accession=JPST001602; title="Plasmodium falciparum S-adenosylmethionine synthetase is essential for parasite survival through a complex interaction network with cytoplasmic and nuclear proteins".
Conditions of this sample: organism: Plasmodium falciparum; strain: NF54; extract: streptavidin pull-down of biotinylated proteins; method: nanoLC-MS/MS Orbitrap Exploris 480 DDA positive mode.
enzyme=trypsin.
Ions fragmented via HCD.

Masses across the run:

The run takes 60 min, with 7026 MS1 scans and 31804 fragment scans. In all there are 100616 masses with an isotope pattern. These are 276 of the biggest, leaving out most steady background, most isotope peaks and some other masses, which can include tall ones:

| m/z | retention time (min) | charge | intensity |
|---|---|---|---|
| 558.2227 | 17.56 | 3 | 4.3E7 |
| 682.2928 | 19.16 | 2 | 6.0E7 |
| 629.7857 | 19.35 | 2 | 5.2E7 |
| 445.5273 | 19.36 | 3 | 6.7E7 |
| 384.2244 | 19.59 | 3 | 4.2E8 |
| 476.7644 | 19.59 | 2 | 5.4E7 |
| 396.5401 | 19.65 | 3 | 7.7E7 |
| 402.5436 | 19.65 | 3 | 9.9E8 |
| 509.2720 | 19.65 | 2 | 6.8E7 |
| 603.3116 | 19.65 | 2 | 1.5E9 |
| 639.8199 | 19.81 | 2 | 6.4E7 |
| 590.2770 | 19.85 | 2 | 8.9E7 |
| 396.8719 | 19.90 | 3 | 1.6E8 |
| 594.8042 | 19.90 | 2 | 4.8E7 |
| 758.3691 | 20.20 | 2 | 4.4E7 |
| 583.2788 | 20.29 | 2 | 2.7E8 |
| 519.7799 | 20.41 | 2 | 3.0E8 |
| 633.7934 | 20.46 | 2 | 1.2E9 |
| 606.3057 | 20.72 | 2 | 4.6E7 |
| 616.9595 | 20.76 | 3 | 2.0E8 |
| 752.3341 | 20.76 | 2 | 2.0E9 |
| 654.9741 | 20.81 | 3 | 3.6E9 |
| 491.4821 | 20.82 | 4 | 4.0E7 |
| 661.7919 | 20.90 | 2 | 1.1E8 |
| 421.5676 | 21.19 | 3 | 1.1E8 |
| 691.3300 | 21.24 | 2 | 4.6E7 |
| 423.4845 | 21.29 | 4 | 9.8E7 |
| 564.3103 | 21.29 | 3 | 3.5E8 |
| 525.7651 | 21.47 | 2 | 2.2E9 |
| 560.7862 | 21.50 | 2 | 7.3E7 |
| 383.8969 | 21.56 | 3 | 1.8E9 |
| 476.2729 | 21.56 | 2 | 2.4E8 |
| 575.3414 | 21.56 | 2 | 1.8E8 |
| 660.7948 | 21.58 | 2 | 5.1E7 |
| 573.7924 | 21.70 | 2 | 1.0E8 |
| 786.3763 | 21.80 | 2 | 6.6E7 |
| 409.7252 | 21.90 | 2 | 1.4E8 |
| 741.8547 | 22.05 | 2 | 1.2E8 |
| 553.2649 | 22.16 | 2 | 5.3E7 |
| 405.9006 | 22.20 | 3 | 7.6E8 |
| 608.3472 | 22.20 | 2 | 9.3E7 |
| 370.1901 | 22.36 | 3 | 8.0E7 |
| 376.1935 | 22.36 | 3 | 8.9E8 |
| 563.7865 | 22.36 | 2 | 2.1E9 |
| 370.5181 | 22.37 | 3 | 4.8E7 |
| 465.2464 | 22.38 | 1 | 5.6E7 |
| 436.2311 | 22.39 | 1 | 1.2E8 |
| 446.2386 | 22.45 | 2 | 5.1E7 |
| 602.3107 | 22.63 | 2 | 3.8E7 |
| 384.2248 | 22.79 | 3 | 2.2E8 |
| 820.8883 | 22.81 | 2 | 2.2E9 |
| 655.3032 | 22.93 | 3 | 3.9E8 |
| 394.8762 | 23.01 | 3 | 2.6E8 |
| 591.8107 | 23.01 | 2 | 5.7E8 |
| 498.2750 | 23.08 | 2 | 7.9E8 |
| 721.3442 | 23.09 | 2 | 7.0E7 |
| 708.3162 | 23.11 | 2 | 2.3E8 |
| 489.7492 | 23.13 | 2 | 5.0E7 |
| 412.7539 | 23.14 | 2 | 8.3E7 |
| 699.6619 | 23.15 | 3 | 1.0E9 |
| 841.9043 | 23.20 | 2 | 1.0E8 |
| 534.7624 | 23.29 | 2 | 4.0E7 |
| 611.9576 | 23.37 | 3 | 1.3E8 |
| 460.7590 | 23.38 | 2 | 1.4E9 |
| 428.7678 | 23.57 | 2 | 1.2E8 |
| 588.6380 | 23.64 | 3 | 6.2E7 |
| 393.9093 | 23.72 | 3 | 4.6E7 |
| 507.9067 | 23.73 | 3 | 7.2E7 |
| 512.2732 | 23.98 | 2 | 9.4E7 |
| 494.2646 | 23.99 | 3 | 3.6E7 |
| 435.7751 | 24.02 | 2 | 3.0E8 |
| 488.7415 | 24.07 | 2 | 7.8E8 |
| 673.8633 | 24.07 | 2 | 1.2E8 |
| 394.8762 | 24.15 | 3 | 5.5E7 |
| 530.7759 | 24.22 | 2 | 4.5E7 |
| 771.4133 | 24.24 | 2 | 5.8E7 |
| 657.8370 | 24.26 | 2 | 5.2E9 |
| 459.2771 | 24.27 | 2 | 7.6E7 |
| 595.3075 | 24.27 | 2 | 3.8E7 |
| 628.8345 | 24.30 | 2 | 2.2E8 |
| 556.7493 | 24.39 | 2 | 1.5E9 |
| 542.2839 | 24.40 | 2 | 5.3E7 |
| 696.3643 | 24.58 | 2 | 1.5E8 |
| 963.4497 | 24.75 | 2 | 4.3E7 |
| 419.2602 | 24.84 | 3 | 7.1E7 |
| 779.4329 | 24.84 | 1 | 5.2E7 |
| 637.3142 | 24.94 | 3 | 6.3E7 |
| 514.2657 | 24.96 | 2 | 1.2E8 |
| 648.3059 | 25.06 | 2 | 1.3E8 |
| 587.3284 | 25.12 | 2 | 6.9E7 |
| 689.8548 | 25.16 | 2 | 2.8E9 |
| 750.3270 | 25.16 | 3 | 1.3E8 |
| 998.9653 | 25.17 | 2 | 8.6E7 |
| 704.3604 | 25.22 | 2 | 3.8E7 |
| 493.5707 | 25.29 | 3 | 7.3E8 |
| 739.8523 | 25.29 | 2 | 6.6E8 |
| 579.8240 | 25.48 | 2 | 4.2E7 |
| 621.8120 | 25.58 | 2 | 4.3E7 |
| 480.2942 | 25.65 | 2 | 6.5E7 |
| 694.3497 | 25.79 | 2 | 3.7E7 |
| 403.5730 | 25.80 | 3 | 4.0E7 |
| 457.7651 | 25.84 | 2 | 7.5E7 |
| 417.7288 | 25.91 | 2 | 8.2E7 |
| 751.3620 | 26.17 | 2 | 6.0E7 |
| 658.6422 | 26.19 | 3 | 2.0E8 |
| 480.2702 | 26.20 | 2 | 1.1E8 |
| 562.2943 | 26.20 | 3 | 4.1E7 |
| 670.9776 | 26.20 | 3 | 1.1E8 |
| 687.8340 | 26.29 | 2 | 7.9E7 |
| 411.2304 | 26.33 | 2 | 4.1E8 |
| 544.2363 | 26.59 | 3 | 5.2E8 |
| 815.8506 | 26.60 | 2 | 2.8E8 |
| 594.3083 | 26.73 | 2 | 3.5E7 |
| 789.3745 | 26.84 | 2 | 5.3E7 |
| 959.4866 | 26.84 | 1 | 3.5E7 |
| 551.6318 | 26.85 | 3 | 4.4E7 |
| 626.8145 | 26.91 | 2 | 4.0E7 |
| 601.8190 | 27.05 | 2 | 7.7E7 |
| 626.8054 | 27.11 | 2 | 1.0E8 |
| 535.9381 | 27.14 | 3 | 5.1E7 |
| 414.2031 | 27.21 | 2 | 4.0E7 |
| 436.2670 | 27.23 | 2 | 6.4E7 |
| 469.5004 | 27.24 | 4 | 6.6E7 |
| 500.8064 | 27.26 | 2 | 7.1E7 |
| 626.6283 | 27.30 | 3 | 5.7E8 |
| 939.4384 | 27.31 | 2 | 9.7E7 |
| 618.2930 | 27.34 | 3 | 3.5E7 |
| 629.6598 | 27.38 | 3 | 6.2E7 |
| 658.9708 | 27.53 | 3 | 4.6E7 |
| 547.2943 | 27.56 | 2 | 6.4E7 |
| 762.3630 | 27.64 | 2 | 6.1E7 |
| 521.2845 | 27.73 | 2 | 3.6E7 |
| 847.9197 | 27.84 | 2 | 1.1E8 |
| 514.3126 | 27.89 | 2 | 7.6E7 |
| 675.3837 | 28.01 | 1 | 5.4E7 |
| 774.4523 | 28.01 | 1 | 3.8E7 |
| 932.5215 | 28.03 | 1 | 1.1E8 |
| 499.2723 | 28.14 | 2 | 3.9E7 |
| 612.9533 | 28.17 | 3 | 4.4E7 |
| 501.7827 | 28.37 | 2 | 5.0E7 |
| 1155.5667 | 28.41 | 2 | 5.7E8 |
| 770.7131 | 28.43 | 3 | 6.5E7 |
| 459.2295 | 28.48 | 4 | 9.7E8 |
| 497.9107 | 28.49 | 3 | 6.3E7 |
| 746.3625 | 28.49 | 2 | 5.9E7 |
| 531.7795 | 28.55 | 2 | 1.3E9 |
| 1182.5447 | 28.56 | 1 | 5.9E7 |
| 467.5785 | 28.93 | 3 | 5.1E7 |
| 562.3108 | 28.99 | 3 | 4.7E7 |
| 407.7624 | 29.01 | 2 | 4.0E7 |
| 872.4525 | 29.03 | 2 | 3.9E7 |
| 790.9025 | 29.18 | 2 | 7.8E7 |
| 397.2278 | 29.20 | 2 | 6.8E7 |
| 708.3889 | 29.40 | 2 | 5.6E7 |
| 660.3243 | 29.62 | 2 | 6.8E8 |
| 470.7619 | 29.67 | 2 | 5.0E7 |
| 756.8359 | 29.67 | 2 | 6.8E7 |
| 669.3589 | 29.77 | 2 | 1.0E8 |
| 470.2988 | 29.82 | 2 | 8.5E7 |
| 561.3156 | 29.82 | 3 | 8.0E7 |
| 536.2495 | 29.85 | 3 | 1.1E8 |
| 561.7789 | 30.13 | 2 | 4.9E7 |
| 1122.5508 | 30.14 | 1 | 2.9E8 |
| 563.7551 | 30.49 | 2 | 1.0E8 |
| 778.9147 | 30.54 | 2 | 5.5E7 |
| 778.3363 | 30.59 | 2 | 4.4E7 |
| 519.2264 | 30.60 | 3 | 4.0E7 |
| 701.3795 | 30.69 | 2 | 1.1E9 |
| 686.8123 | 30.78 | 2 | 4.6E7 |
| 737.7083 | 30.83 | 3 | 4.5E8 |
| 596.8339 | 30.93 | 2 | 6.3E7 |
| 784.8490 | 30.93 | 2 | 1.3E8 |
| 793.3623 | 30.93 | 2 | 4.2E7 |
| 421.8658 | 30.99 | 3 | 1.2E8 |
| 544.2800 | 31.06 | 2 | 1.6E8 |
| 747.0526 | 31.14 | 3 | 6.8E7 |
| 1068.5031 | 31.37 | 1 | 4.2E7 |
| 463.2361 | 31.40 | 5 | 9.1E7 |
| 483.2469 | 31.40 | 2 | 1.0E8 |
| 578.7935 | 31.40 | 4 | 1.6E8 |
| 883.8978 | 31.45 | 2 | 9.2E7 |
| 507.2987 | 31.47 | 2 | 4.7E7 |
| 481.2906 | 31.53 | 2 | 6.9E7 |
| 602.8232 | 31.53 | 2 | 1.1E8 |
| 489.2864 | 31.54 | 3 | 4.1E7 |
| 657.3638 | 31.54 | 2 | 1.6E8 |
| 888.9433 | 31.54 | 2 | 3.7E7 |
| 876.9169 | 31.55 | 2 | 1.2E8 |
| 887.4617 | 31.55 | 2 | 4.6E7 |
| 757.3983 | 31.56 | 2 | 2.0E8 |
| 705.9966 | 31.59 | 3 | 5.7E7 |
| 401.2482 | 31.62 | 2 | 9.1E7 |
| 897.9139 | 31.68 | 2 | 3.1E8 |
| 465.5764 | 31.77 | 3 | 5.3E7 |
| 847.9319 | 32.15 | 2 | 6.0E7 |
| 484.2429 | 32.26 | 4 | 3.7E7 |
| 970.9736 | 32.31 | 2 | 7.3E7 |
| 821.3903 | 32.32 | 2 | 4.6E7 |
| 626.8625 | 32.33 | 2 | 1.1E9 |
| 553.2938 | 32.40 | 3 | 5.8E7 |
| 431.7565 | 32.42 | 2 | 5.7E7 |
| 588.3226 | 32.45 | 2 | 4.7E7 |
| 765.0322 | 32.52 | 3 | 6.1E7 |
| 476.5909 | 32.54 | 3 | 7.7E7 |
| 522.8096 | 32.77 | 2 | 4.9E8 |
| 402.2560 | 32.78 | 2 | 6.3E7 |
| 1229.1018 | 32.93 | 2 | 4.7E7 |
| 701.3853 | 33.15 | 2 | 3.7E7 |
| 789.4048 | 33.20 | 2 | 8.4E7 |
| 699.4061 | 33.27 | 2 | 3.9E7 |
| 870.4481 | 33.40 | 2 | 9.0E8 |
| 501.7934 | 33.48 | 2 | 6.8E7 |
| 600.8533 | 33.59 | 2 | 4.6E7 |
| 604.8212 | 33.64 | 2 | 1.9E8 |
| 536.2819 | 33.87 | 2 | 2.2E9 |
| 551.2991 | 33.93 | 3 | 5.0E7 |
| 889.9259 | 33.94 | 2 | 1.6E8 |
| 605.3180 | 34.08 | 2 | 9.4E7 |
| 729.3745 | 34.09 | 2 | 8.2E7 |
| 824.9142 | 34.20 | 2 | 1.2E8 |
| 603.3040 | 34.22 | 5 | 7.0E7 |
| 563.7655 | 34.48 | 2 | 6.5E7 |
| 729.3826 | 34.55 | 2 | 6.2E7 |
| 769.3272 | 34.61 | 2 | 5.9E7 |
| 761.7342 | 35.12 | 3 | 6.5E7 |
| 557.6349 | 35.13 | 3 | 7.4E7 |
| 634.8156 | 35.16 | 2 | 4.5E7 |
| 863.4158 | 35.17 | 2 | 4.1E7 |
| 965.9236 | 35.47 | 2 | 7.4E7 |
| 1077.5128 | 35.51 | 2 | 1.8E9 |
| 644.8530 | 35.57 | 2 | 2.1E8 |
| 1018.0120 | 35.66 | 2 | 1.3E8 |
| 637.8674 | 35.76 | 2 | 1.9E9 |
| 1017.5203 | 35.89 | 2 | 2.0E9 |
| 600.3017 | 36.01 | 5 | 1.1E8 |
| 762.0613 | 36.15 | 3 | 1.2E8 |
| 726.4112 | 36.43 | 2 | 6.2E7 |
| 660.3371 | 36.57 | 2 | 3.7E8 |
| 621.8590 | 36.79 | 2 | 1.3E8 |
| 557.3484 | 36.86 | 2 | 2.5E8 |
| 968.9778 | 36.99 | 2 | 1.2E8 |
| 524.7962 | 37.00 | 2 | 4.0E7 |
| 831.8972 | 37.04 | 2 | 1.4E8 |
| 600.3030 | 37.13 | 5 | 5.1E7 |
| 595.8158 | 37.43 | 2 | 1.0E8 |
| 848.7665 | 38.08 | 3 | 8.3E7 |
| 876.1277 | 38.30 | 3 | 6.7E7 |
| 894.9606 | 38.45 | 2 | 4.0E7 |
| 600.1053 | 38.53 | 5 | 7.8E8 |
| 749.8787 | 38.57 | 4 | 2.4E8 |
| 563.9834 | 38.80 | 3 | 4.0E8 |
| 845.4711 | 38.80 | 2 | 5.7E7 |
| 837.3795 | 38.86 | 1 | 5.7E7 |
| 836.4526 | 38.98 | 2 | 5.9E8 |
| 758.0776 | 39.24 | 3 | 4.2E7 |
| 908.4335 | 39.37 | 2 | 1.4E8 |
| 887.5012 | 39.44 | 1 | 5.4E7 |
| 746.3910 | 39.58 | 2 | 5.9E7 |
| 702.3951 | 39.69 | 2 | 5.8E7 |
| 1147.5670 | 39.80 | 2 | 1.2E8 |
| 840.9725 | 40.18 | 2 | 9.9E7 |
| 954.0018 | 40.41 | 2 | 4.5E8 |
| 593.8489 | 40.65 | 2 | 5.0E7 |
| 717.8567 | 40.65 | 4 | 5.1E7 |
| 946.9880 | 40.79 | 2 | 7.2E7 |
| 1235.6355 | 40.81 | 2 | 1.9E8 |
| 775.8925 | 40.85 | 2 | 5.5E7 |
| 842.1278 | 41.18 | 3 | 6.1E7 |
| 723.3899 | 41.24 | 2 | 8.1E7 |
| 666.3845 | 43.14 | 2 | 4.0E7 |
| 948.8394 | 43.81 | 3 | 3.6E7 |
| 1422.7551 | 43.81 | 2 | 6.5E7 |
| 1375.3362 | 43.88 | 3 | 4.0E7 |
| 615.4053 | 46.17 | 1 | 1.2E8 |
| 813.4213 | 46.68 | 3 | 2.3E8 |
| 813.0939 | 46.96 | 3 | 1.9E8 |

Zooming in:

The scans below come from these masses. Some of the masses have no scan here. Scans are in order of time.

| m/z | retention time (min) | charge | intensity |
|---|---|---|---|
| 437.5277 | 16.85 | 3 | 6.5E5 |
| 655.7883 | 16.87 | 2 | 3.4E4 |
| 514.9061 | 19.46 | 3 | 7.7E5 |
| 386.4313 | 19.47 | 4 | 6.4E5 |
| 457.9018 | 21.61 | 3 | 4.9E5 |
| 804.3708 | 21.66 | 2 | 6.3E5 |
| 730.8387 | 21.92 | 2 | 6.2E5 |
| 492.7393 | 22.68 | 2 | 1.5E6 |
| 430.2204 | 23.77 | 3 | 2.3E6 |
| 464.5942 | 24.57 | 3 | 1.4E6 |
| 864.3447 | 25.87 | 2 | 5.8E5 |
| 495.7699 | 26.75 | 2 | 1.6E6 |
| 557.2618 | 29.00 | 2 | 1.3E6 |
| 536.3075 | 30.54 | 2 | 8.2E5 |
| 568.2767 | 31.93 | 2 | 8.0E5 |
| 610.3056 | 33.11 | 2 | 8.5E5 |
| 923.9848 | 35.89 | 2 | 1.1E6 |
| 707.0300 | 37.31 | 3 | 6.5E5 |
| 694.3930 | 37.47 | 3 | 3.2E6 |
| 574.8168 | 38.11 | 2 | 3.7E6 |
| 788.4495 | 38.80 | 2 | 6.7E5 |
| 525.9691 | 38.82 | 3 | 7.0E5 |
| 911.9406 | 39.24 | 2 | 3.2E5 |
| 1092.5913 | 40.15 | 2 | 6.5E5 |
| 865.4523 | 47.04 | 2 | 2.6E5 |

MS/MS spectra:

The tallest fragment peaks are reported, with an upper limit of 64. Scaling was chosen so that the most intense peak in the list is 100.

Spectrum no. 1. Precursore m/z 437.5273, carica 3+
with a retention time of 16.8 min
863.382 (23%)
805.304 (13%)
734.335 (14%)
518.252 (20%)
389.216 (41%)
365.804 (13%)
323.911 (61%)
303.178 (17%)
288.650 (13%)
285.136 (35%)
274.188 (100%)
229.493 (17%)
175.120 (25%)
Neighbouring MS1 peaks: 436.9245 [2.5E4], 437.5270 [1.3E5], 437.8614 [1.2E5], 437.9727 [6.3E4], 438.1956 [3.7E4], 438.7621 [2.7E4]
First choice: YFHETDEDVR
Estimated confidence: 0.99
Labelled peaks:
175.12: y(1)
274.19: y(2)
285.14: int. FH
389.22: y(3)
518.25: y(4)
734.34: y(6)
863.38: y(7)

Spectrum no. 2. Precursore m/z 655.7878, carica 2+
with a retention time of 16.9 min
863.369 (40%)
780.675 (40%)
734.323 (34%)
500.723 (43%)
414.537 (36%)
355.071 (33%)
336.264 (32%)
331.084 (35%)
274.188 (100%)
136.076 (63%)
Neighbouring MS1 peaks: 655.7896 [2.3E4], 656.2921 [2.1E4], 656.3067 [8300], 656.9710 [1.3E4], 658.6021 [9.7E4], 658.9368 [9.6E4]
The same neutral mass as scan 1, at another charge and at about the same time. Recurring here: scan 1's y(2), y(6) and y(7).
First choice: YFHETDEDVR
Estimated confidence: 0.90
Labelled peaks:
136.08: imm. Y
274.19: y(2)
500.72: y(8)(2+)
734.32: y(6)
863.37: y(7)

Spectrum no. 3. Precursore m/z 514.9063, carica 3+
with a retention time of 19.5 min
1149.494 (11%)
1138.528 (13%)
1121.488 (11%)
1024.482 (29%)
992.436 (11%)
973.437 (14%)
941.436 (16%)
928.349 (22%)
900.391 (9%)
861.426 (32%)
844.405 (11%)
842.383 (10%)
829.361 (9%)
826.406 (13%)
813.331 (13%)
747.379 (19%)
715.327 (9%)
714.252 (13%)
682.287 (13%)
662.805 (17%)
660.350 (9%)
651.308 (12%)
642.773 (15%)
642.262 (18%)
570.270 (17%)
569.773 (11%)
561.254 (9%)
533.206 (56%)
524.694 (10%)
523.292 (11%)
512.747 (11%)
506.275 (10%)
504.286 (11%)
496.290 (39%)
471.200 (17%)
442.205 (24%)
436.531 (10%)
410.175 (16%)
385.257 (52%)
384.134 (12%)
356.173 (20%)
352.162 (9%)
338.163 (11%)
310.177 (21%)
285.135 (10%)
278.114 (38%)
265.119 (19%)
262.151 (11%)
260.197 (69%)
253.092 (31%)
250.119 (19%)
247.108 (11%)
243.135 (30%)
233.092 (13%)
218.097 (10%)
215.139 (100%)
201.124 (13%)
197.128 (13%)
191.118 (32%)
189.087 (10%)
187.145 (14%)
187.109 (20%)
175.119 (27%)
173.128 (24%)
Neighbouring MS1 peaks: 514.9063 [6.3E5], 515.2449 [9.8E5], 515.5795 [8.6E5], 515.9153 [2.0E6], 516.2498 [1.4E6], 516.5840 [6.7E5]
First choice: AFHDVSENHMDLK
Estimated confidence: 0.99
Labelled peaks:
191.12: a(2)
260.20: y(2)
338.16: b(3)-H2O
356.17: b(3)
442.21: y(11)(3+)
471.20: b(4)
570.27: b(5)
642.26: b(11)(2+)
662.81: y(11)(2+)
900.39: b(8)
973.44: y(8)

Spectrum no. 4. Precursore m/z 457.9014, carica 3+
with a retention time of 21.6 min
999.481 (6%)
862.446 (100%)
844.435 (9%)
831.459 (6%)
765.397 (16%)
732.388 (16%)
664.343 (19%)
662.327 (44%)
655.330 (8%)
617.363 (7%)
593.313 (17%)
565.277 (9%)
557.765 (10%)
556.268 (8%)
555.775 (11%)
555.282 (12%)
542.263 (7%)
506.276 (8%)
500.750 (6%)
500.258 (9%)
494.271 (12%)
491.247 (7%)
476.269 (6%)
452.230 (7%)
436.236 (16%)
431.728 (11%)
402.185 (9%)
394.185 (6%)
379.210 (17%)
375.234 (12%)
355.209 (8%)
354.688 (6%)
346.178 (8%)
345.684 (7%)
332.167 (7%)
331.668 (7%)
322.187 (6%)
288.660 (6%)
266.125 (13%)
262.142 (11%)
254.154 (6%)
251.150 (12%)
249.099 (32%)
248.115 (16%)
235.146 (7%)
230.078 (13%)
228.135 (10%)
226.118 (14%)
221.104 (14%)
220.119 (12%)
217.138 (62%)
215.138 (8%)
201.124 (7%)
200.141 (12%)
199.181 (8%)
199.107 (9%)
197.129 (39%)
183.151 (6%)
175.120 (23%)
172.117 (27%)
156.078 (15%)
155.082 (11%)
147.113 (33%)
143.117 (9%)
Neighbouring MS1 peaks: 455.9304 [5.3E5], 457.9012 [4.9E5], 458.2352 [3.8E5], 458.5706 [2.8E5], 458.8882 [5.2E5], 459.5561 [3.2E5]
First choice: MIQHPTASMLSR
Estimated confidence: 0.99
Labelled peaks:
175.12: y(1)
217.14: a(2)
332.17: int. SML
375.23: y(3)
379.21: int. IQH
431.73: y(8)(2+)
452.23: precursor-NH3(3+)
491.25: y(9)-H2O(2+)
500.26: y(9)(2+)
506.28: y(4)
555.28: y(10)-H2O(2+)
555.78: b(10)(2+)
593.31: y(5)
664.34: y(6)
765.40: y(7)
844.44: y(8)-H2O
862.45: y(8)

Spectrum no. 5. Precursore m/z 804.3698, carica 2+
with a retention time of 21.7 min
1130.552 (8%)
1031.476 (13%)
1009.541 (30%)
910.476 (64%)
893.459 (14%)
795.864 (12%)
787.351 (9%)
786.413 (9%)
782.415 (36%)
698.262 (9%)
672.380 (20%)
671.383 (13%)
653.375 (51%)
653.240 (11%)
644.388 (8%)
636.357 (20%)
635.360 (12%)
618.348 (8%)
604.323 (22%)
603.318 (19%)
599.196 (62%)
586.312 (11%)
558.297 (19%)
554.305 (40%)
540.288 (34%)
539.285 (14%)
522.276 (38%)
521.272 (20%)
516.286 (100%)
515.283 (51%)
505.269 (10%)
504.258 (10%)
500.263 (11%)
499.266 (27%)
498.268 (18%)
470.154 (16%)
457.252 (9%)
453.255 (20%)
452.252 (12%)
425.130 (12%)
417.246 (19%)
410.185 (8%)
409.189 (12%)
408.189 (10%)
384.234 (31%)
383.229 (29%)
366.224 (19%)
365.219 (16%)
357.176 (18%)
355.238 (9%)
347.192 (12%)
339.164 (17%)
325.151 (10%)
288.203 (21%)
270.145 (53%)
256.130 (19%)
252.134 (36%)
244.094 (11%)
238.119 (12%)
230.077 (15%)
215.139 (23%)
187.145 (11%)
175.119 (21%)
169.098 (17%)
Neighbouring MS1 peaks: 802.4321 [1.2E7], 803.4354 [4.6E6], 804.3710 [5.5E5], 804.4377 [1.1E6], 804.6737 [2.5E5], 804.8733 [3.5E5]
First choice: (-17.03)-QEDNEVQEVHEIR
Estimated confidence: 0.99
Labelled peaks:
175.12: y(1)
288.20: y(2)
339.16: int. EVQ-H2O
357.18: int. EVQ
417.25: y(3)
470.15: b(4)
554.31: y(4)
599.20: b(5)
635.36: y(5)-H2O
653.38: y(5)
698.26: b(6)
782.42: y(6)
910.48: y(7)
1009.54: y(8)

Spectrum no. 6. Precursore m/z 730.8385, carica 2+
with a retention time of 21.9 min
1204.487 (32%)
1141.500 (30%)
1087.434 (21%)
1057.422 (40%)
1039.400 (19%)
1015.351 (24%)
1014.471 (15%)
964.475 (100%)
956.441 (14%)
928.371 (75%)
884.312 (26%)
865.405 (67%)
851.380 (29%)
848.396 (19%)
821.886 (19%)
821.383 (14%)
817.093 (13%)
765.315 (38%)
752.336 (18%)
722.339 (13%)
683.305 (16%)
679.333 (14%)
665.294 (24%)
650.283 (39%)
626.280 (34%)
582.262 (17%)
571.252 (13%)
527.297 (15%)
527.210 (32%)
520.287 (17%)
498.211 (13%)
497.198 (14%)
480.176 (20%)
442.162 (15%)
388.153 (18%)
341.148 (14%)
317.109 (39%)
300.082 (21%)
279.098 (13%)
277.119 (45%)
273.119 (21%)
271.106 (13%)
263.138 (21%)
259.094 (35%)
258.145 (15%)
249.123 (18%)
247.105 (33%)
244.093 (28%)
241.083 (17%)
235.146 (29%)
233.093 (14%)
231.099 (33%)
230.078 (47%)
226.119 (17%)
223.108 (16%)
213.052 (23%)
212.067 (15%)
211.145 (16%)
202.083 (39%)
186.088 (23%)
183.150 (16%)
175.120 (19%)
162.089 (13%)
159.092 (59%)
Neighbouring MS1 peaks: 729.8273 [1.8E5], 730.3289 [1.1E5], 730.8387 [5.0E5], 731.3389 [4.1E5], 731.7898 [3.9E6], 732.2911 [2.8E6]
First choice: LPQPNEGEVYSNN
Estimated confidence: 0.80
Not ruled out: none of these (confidence 0.20)
Labelled peaks:
183.15: a(2)
211.15: b(2)
230.08: y(2)-NH3
247.11: y(2)
317.11: y(3)-NH3
341.15: int. PNE
480.18: y(4)-NH3
497.20: y(4)
527.21: int. PNEGE
626.28: int. PNEGEV
679.33: b(6)
765.32: y(7)-NH3
865.41: b(8)
964.48: b(9)
Likely also present: EEFEYDENMEK (2+, m/z 731.79): b(2) 259.09, y(5) 650.28, y(7) 928.37, y(8) 1057.42, y(9) 1204.49

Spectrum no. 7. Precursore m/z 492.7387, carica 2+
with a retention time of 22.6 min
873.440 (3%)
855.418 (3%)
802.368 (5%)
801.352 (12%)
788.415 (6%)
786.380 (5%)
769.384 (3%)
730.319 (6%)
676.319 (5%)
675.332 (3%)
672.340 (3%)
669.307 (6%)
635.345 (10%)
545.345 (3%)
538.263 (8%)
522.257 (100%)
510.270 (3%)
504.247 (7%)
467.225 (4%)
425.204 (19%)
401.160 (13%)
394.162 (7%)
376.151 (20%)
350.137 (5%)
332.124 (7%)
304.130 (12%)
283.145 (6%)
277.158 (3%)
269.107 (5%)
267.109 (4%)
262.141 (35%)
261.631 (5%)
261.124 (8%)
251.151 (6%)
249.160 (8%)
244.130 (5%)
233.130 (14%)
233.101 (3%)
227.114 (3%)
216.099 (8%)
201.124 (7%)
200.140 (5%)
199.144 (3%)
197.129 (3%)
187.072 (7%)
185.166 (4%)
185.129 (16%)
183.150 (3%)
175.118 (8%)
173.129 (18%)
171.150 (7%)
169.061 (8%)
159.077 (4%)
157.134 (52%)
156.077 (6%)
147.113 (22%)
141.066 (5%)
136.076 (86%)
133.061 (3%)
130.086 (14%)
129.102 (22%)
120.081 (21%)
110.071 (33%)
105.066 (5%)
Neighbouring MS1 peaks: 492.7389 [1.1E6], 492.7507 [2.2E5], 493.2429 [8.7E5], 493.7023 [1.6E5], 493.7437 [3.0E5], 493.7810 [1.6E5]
First choice: no peptide assigned

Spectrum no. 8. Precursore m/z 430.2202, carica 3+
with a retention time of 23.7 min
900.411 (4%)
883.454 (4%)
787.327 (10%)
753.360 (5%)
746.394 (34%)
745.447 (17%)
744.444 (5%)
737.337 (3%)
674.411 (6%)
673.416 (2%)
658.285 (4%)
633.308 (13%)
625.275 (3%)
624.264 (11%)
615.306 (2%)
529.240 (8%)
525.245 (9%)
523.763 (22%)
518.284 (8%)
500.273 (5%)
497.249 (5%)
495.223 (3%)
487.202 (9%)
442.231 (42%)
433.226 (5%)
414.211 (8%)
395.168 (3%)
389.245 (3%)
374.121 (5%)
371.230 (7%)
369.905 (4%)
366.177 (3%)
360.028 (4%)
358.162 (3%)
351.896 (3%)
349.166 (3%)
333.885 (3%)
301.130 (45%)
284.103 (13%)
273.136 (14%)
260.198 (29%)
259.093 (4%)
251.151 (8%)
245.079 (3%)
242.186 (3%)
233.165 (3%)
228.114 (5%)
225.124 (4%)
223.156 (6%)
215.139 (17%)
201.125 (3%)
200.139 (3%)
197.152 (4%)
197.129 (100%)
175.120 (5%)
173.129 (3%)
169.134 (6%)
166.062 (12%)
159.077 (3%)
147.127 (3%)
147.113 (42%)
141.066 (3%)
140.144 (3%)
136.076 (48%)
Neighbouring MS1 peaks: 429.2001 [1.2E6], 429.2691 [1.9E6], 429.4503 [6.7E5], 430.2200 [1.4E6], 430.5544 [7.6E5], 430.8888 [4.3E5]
First choice: EIYHIDEEIK
Estimated confidence: 0.99
Labelled peaks:
136.08: imm. Y
147.11: y(1)
215.14: a(2)
223.16: int. HI-CO
225.12: b(2)-H2O
242.19: y(2)-H2O
245.08: int. DE
251.15: int. HI
259.09: int. EE
260.20: y(2)
273.14: int. YH-CO
301.13: int. YH
358.16: int. IDE
366.18: int. HID
371.23: y(3)-H2O
374.12: int. DEE
414.21: int. IYH
433.23: y(7)-H2O(2+)
442.23: y(7)(2+)
487.20: int. IDEE
495.22: int. HIDE
500.27: y(4)-H2O
518.28: y(4)
523.76: y(8)(2+)
525.25: b(4)-H2O
529.24: int. YHID
615.31: y(5)-H2O
633.31: y(5)
746.39: y(6)
753.36: b(6)-H2O
883.45: y(7)
900.41: b(7)

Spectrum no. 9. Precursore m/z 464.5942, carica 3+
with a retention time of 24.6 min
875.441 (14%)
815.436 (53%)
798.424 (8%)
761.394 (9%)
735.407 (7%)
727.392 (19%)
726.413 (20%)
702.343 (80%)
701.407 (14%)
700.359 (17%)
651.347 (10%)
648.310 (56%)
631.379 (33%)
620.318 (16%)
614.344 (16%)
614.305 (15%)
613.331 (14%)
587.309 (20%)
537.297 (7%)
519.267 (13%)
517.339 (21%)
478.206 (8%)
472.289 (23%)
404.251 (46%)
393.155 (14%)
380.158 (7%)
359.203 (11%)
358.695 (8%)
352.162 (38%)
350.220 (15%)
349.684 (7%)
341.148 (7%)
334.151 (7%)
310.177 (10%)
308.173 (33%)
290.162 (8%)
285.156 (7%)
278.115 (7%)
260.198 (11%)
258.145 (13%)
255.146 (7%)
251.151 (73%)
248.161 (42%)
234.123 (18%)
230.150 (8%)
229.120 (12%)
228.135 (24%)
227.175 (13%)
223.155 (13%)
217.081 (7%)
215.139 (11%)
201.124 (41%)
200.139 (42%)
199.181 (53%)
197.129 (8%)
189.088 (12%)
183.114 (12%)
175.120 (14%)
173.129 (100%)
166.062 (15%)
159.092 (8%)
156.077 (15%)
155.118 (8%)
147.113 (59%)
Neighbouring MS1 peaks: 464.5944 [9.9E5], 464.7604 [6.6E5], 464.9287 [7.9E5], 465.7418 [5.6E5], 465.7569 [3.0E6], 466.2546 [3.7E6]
First choice: GIHPNELNIGVTK
Estimated confidence: 0.99
Labelled peaks:
147.11: y(1)
230.15: y(2)-H2O
248.16: y(2)
258.15: int. GVT
285.16: int. NIG
290.16: b(3)-H2O
308.17: b(3)
341.15: int. PNE
404.25: y(4)
478.21: int. HPNE
517.34: y(5)
519.27: b(5)
614.34: y(6)-NH3
620.32: a(6)
631.38: y(6)
648.31: b(6)
761.39: b(7)
875.44: b(8)

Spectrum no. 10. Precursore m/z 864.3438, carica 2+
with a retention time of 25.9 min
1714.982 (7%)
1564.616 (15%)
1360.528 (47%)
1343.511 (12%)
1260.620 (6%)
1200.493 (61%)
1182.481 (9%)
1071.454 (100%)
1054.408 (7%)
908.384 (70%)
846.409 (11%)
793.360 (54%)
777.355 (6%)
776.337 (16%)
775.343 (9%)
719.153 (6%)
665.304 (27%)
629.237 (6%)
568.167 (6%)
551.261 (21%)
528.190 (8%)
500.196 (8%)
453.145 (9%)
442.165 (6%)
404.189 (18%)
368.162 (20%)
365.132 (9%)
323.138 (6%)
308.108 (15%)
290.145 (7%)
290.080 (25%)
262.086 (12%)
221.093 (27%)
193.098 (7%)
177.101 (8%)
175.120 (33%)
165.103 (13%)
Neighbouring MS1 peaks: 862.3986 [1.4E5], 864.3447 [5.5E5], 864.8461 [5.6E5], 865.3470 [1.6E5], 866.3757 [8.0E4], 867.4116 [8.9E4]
First choice: YGFC(+57.02)EYDQNFNDR
Estimated confidence: 0.99
Labelled peaks:
175.12: y(1)
193.10: a(2)
221.09: b(2)
262.09: int. C(+57.02)E-CO
290.08: int. C(+57.02)E
290.15: y(2)
308.11: int. FC(+57.02)
368.16: b(3)
404.19: y(3)
453.15: int. C(+57.02)EY
500.20: a(4)
528.19: b(4)
551.26: y(4)
665.30: y(5)
775.34: y(6)-H2O
776.34: y(6)-NH3
793.36: y(6)
908.38: y(7)
1071.45: y(8)
1182.48: y(9)-H2O
1200.49: y(9)
1343.51: y(10)-NH3
1360.53: y(10)
1564.62: y(12)

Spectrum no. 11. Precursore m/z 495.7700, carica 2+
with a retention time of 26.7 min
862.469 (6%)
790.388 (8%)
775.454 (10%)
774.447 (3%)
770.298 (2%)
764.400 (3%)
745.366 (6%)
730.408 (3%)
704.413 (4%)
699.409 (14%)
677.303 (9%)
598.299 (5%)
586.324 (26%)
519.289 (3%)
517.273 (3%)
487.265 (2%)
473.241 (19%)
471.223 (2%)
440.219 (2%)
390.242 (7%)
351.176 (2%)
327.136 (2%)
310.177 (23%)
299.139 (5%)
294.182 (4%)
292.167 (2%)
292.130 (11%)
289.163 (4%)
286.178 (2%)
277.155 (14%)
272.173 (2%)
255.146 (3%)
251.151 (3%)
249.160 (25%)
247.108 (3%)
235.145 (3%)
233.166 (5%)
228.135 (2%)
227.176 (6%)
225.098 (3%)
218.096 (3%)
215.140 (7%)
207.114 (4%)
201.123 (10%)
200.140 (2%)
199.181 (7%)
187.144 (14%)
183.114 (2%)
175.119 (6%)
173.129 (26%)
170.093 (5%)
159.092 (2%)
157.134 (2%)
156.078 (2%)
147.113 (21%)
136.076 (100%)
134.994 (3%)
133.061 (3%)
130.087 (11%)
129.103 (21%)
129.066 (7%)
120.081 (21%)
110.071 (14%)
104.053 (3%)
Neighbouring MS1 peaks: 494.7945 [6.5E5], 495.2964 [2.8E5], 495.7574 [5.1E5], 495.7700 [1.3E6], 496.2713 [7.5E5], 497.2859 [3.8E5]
First choice: GAYIIYYK
Estimated confidence: 0.99
Labelled peaks:
129.07: b(2)
129.10: y(1)-H2O
130.09: y(1)-NH3
136.08: imm. Y
147.11: y(1)
199.18: int. II-CO
227.18: int. II
249.16: int. YI-CO
277.16: int. YI
292.13: b(3)
292.17: y(2)-H2O
299.14: int. YY-CO
310.18: y(2)
327.14: int. YY
390.24: int. YII
440.22: int. IYY
473.24: y(3)
586.32: y(4)
699.41: y(5)
862.47: y(6)

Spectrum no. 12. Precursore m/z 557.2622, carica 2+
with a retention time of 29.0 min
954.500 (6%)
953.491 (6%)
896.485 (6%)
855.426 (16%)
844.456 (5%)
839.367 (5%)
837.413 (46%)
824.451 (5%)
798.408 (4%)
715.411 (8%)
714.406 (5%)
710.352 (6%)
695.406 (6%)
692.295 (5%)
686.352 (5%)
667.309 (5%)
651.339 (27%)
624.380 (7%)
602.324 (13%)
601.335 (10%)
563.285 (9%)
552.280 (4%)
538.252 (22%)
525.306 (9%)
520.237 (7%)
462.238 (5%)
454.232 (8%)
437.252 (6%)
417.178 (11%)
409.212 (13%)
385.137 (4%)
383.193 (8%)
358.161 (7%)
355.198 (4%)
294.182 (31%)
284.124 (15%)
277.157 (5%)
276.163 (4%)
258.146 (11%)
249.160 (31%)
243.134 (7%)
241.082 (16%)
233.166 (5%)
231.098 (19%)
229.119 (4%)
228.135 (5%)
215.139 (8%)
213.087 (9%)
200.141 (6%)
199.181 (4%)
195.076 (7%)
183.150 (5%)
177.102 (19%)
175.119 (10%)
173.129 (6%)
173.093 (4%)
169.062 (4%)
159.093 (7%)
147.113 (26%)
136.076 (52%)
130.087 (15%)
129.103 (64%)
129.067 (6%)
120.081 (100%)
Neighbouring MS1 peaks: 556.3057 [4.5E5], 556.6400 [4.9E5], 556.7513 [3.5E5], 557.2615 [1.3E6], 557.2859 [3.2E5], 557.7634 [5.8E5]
First choice: no reliable match

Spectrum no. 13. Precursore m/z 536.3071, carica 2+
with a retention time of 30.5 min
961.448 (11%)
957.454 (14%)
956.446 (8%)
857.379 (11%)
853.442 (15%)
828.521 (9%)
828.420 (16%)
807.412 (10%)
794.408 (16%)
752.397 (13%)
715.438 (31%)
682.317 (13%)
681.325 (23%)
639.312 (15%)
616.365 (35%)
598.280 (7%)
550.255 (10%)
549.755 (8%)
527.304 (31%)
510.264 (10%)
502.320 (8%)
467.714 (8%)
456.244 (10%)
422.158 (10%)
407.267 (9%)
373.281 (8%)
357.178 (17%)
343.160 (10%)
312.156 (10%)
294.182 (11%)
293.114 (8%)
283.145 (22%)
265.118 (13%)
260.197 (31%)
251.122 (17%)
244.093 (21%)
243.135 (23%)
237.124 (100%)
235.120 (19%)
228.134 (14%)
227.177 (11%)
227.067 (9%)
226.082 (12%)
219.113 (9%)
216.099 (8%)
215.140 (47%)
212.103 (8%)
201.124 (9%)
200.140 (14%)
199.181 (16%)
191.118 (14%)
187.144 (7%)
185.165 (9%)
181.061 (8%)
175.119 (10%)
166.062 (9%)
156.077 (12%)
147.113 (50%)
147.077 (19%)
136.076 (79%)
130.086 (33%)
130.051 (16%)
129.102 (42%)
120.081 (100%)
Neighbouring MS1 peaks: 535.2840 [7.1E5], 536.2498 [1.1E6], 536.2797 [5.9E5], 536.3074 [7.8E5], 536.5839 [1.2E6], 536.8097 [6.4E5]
First choice: QDIVNEIIK
Estimated confidence: 0.99
Labelled peaks:
129.10: y(1)-H2O
130.09: y(1)-NH3
147.11: y(1)
216.10: a(2)
226.08: b(2)-H2O
227.07: b(2)-NH3
244.09: b(2)
260.20: y(2)
343.16: int. VNE
357.18: b(3)
373.28: y(3)
456.24: b(4)
502.32: y(4)
527.30: precursor-H2O(2+)
616.37: y(5)
681.33: b(6)-H2O
715.44: y(6)
794.41: b(7)-H2O
828.52: y(7)

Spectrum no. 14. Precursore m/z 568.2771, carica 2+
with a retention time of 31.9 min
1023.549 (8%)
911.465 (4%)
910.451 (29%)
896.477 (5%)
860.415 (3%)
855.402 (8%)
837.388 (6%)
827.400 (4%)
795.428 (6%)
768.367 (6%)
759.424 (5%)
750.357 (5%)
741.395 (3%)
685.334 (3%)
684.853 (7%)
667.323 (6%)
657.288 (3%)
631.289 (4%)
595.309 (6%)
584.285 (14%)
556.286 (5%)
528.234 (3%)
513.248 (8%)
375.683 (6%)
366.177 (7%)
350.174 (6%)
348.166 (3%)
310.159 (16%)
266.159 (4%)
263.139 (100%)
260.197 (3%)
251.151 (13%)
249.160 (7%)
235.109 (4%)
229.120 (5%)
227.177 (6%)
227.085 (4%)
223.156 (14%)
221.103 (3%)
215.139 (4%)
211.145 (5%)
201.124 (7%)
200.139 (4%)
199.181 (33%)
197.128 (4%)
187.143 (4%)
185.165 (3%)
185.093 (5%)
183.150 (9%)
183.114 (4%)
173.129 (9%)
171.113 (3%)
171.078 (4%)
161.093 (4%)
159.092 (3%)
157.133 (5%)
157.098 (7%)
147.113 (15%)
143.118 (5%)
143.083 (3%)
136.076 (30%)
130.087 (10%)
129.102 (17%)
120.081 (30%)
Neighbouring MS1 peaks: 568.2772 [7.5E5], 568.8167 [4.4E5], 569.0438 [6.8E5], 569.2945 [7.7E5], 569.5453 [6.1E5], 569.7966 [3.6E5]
First choice: HIDFATTSPF
Estimated confidence: 0.99
Labelled peaks:
120.08: imm. F
223.16: a(2)
251.15: b(2)
263.14: y(2)
348.17: b(3)-H2O
350.17: y(3)
366.18: b(3)
513.25: b(4)
556.29: a(5)
584.29: b(5)
667.32: b(6)-H2O
685.33: b(6)
768.37: b(7)-H2O
855.40: b(8)-H2O

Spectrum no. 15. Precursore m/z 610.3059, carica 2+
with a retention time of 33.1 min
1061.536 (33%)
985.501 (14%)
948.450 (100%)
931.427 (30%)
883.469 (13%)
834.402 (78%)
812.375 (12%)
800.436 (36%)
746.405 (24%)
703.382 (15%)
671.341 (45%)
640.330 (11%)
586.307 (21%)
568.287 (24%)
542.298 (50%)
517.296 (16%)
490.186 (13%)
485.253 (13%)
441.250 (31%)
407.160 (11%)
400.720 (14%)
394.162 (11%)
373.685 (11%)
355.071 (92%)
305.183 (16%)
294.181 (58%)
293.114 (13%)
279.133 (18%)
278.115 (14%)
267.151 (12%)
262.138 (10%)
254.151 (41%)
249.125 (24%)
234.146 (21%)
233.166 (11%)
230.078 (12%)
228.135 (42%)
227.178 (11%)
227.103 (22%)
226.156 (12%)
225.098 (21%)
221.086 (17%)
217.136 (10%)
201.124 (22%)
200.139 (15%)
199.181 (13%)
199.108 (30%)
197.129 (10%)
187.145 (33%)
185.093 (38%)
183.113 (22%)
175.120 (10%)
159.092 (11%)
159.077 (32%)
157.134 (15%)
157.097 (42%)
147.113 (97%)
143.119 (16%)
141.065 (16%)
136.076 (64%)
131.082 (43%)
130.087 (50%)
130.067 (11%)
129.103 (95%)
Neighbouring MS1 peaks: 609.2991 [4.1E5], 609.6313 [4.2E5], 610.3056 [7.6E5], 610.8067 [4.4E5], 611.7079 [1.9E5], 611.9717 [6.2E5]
First choice: GTLNYETFFK
Estimated confidence: 0.99
Labelled peaks:
129.10: y(1)-H2O
130.09: y(1)-NH3
131.08: a(2)
136.08: imm. Y
141.07: b(2)-H2O
147.11: y(1)
159.08: b(2)
200.14: int. LN-CO
228.14: int. LN
249.13: int. TF
254.15: b(3)-H2O
278.12: int. NY
293.11: int. YE
294.18: y(2)
394.16: int. YET
407.16: int. NYE
441.25: y(3)
542.30: y(4)
671.34: y(5)
834.40: y(6)
931.43: y(7)-NH3
948.45: y(7)
1061.54: y(8)

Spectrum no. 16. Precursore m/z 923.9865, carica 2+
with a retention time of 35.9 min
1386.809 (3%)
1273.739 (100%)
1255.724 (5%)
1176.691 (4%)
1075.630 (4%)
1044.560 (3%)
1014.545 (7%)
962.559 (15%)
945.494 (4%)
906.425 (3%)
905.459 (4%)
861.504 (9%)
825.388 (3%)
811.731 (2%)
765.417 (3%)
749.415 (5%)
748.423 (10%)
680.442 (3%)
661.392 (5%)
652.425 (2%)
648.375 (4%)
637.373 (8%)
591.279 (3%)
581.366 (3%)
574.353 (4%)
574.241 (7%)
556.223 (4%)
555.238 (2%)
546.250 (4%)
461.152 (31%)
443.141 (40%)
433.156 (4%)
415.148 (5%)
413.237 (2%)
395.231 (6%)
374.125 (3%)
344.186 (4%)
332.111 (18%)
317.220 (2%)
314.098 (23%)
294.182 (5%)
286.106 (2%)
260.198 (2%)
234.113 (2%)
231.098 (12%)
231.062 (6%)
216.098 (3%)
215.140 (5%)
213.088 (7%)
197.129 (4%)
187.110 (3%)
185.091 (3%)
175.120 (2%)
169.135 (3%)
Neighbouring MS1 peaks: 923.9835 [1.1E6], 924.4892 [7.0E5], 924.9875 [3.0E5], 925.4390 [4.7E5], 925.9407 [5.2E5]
First choice: DDTEIPTLTISSTNVLK
Estimated confidence: 0.99
Labelled peaks:
197.13: int. TL-H2O
213.09: int. TE-H2O
215.14: int. TL
216.10: int. TN
231.06: b(2)
231.10: int. TE
260.20: y(2)
314.10: b(3)-H2O
332.11: b(3)
413.24: int. PTLT
433.16: a(4)
443.14: b(4)-H2O
461.15: b(4)
556.22: b(5)-H2O
574.24: b(5)
574.35: y(5)
637.37: y(12)(2+)
661.39: y(6)
748.42: y(7)
861.50: y(8)
962.56: y(9)
1075.63: y(10)
1176.69: y(11)
1255.72: y(12)-H2O
1273.74: y(12)
1386.81: y(13)

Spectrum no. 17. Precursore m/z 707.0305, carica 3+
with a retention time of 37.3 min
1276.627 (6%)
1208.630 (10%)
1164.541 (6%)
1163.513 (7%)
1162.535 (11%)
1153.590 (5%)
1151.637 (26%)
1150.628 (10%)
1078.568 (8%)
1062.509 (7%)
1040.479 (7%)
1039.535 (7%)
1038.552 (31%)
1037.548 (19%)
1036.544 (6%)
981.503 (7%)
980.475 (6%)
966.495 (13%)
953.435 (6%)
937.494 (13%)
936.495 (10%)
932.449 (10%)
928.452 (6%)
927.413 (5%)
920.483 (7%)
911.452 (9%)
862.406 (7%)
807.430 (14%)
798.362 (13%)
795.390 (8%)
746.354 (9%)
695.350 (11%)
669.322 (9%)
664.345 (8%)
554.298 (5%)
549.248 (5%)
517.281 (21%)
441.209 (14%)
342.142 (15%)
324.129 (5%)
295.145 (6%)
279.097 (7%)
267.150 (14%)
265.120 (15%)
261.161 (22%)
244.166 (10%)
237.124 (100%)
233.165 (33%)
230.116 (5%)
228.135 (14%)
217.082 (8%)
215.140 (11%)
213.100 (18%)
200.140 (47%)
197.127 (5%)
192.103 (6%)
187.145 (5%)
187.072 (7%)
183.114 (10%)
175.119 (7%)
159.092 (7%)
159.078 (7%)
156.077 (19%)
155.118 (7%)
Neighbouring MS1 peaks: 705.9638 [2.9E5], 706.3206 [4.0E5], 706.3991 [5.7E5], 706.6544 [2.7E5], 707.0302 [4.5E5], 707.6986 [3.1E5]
First choice: NLSVVHSTQIEIEDIVEGH
Estimated confidence: 0.99
Labelled peaks:
156.08: y(1)
200.14: a(2)
213.10: y(2)
228.14: b(2)
324.13: y(3)-H2O
342.14: y(3)
441.21: y(4)
554.30: y(5)
669.32: y(6)
795.39: y(14)-NH3(2+)
798.36: y(7)
911.45: y(8)
966.50: b(9)
1040.48: y(9)
1153.59: y(10)
1208.63: b(11)

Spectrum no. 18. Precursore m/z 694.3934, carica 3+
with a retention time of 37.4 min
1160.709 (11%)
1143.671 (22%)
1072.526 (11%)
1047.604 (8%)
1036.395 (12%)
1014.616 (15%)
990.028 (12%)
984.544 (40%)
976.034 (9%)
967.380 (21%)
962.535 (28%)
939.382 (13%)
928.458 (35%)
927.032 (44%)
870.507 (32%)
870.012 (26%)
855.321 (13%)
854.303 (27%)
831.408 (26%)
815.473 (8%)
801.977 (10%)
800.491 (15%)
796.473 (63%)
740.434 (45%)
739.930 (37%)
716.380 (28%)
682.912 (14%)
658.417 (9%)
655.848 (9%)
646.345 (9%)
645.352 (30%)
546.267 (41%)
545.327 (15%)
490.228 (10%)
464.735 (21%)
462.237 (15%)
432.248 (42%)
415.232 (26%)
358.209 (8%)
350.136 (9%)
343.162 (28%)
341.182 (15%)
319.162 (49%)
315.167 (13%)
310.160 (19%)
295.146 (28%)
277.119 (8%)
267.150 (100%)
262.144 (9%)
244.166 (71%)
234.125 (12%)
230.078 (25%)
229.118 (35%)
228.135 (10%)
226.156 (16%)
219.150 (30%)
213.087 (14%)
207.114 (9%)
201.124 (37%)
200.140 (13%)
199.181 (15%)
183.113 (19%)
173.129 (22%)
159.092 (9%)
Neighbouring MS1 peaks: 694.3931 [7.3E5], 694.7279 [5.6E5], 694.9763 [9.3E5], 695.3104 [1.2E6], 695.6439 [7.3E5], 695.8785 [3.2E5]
First choice: LDNFINRPVK(+226.08)LIIGDK
Estimated confidence: 0.80
Not ruled out: none of these (confidence 0.20)
Labelled peaks:
201.12: a(2)
229.12: b(2)
262.14: y(2)
315.17: a(3)
319.16: y(3)
343.16: b(3)
432.25: y(4)
462.24: a(4)
490.23: b(4)
545.33: y(5)
658.42: y(6)
682.91: y(10)(2+)
739.93: y(11)(2+)
740.43: y(11)(2+) M+1
796.47: y(12)(2+)
870.01: y(13)(2+)
870.51: y(13)(2+) M+1
927.03: y(14)(2+)
976.03: y(15)-NH3(2+)
984.54: y(15)(2+)

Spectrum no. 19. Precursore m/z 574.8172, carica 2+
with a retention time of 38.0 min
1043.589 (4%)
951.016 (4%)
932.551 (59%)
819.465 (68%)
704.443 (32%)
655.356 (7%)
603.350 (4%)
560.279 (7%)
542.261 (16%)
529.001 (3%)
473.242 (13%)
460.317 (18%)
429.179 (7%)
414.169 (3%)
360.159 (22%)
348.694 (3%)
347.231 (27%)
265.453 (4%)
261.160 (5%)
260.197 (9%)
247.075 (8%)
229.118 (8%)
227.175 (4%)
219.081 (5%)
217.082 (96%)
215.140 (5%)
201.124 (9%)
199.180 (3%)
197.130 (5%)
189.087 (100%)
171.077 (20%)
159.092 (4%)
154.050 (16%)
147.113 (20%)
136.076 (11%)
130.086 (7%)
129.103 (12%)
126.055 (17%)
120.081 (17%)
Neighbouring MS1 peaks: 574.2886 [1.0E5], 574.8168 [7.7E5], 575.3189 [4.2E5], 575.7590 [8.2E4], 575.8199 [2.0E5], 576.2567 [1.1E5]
First choice: SEIDMLLSLK
Estimated confidence: 0.99
Labelled peaks:
129.10: y(1)-H2O
130.09: y(1)-NH3
147.11: y(1)
189.09: a(2)
199.18: int. LL-CO
201.12: int. LS
217.08: b(2)
219.08: int. DM-CO
227.18: int. LL
229.12: int. ID
247.08: int. DM
260.20: y(2)
347.23: y(3)
360.16: int. IDM
460.32: y(4)
473.24: int. IDML
704.44: y(6)
819.47: y(7)
932.55: y(8)
1043.59: y(9)-H2O

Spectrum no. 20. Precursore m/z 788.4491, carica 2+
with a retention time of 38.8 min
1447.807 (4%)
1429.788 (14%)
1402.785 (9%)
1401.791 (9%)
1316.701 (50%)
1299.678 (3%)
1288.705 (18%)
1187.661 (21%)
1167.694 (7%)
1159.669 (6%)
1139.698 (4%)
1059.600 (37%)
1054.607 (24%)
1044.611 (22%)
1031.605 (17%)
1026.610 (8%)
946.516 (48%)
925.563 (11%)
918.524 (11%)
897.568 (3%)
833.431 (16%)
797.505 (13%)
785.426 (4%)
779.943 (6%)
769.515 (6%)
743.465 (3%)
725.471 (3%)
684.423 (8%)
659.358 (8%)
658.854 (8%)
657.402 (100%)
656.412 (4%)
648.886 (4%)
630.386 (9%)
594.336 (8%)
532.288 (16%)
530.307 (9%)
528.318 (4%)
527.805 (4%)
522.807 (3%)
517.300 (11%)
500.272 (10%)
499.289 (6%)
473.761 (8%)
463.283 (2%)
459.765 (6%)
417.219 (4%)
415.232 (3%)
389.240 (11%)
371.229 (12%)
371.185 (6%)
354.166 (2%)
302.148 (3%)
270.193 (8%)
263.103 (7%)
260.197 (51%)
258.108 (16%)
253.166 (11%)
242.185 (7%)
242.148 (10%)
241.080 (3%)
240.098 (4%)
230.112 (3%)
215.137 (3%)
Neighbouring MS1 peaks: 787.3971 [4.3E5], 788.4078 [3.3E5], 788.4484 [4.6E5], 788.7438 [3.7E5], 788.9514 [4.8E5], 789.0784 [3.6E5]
First choice: FDLRPGFIIQELK
Estimated confidence: 0.99
Labelled peaks:
230.11: int. QE-CO
240.10: int. QE-H2O
242.15: int. IQ
242.19: y(2)-H2O
258.11: int. QE
260.20: y(2)
263.10: b(2)
270.19: int. LR
302.15: int. PGF
371.23: y(3)-H2O
389.24: y(3)
415.23: int. PGFI
417.22: b(7)(2+)
473.76: b(8)(2+)
499.29: y(4)-H2O
500.27: y(4)-NH3
517.30: y(4)
522.81: y(9)(2+)
528.32: int. PGFII
530.31: b(9)(2+)
532.29: b(4)
594.34: b(10)(2+)
630.39: y(5)
648.89: y(11)-NH3(2+)
657.40: y(11)(2+)
658.85: b(11)(2+)
659.36: b(11)(2+) M+1
743.47: y(6)
779.94: precursor-NH3(2+)
833.43: b(7)
918.52: a(8)
946.52: b(8)
1031.61: a(9)
1044.61: y(9)
1059.60: b(9)
1159.67: a(10)
1187.66: b(10)
1288.71: a(11)
1299.68: b(11)-NH3
1316.70: b(11)
1401.79: a(12)
1402.79: a(12) M+1
1429.79: b(12)

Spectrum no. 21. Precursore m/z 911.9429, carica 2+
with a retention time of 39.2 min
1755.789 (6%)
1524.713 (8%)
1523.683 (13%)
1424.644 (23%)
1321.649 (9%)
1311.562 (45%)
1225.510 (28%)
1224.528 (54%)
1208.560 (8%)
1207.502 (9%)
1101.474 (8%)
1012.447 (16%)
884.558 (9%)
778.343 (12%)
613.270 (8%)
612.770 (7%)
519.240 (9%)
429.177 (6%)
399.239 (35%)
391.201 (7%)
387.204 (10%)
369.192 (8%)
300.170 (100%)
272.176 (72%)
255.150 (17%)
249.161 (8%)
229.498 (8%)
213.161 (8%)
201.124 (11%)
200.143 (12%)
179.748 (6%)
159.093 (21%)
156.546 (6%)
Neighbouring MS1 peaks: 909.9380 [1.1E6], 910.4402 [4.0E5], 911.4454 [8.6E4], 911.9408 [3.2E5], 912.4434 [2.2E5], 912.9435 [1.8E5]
First choice: WLVISPDSFMQNEEK
Estimated confidence: 0.99
Labelled peaks:
159.09: imm. W
201.12: int. IS
213.16: int. LV
272.18: a(2)
300.17: b(2)
399.24: b(3)
519.24: y(4)
612.77: y(10)(2+)
613.27: y(10)(2+) M+1
778.34: y(6)
1012.45: y(8)
1207.50: y(10)-NH3
1224.53: y(10)
1311.56: y(11)
1424.64: y(12)
1523.68: y(13)

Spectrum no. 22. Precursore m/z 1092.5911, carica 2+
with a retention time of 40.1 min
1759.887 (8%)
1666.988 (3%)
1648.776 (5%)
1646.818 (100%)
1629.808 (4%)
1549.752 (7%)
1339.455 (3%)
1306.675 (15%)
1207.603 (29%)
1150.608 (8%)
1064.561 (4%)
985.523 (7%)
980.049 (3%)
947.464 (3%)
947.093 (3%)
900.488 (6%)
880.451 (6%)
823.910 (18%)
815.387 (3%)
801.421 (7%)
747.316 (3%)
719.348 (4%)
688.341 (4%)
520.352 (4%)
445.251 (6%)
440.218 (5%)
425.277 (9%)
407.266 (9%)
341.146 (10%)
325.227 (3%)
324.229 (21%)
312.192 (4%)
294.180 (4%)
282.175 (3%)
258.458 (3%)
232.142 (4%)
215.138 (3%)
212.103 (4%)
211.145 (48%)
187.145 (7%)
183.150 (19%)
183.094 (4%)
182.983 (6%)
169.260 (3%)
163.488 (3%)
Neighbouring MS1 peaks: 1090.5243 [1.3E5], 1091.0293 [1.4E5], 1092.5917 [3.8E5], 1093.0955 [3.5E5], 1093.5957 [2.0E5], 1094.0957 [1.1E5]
First choice: TIPLLPNEVGSYVLNENVGR
Estimated confidence: 0.99
Labelled peaks:
183.15: int. IP-CO
187.15: a(2)
211.15: int. IP
212.10: int. PN
215.14: b(2)
232.14: y(2)
294.18: b(3)-H2O
312.19: b(3)
324.23: int. IPL
341.15: int. PNE
407.27: b(4)-H2O
425.28: b(4)
445.25: y(4)
520.35: b(5)-H2O
688.34: y(6)
801.42: y(7)
815.39: y(15)-NH3(2+)
823.91: y(15)(2+)
880.45: y(16)(2+)
900.49: y(8)
985.52: y(18)(2+)
1150.61: y(10)
1207.60: y(11)
1306.68: y(12)
1549.75: y(14)
1629.81: y(15)-NH3
1646.82: y(15)
1759.89: y(16)

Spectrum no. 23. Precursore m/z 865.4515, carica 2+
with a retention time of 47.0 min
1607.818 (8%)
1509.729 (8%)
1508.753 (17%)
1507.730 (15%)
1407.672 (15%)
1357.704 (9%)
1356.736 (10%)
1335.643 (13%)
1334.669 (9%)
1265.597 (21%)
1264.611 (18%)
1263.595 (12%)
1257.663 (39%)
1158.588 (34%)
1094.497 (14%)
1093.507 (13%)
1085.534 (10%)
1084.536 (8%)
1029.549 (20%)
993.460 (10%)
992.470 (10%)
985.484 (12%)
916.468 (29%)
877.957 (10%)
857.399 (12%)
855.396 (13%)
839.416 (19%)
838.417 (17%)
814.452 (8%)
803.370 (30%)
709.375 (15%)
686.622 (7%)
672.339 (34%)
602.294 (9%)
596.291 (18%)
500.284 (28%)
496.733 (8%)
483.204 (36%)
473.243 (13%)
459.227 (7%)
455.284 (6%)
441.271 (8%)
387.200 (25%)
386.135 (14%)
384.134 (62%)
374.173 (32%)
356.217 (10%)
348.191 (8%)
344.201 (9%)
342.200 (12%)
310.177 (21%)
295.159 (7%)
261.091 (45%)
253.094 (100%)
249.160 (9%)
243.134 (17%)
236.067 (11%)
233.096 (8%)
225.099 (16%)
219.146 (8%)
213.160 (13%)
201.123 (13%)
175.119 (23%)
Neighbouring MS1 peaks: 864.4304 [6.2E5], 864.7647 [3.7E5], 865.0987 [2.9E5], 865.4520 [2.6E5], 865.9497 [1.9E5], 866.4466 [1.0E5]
First choice: MEIVVELLMGDIPDR
Estimated confidence: 0.99
Labelled peaks:
175.12: y(1)
233.10: a(2)
261.09: b(2)
356.22: int. ELL
374.17: b(3)
387.20: y(3)
441.27: int. EIVV
473.24: b(4)
500.28: y(4)
672.34: y(6)
803.37: y(7)
814.45: b(7)
916.47: y(8)
1029.55: y(9)
1158.59: y(10)
1257.66: y(11)
1356.74: y(12)
Likely also present: DHMVLLEFVTAAGITHGMDELYK (3+, m/z 864.10): b(2) 253.09, y(2) 310.18, b(3) 384.13, b(4) 483.20, b(5) 596.29, b(6) 709.38, b(7) 838.42, y(7) 855.40, b(8) 985.48, y(9) 1093.51

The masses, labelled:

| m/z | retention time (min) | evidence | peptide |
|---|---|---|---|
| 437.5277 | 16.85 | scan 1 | YFHETDEDVR |
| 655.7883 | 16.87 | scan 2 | YFHETDEDVR |
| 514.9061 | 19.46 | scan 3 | AFHDVSENHMDLK |
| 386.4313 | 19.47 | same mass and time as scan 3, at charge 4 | AFHDVSENHMDLK |
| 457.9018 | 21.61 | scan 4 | MIQHPTASMLSR |
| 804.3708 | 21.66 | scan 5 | (-17.03)-QEDNEVQEVHEIR |
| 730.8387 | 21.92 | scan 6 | LPQPNEGEVYSNN (uncertain) |
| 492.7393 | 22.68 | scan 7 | unlabelled |
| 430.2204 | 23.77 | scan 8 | EIYHIDEEIK |
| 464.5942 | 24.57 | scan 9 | GIHPNELNIGVTK |
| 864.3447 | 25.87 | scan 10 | YGFC(+57.02)EYDQNFNDR |
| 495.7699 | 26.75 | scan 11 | GAYIIYYK |
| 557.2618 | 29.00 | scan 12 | unlabelled |
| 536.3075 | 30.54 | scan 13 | QDIVNEIIK |
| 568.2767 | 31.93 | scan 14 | HIDFATTSPF |
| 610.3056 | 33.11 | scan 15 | GTLNYETFFK |
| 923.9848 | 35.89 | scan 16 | DDTEIPTLTISSTNVLK |
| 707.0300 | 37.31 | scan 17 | NLSVVHSTQIEIEDIVEGH |
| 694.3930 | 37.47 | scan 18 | LDNFINRPVK(+226.08)LIIGDK (uncertain) |
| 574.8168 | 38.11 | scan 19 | SEIDMLLSLK |
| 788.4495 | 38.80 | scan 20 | FDLRPGFIIQELK |
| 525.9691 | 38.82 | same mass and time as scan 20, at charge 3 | FDLRPGFIIQELK |
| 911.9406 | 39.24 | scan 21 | WLVISPDSFMQNEEK |
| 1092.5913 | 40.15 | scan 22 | TIPLLPNEVGSYVLNENVGR |
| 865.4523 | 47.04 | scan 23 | MEIVVELLMGDIPDR |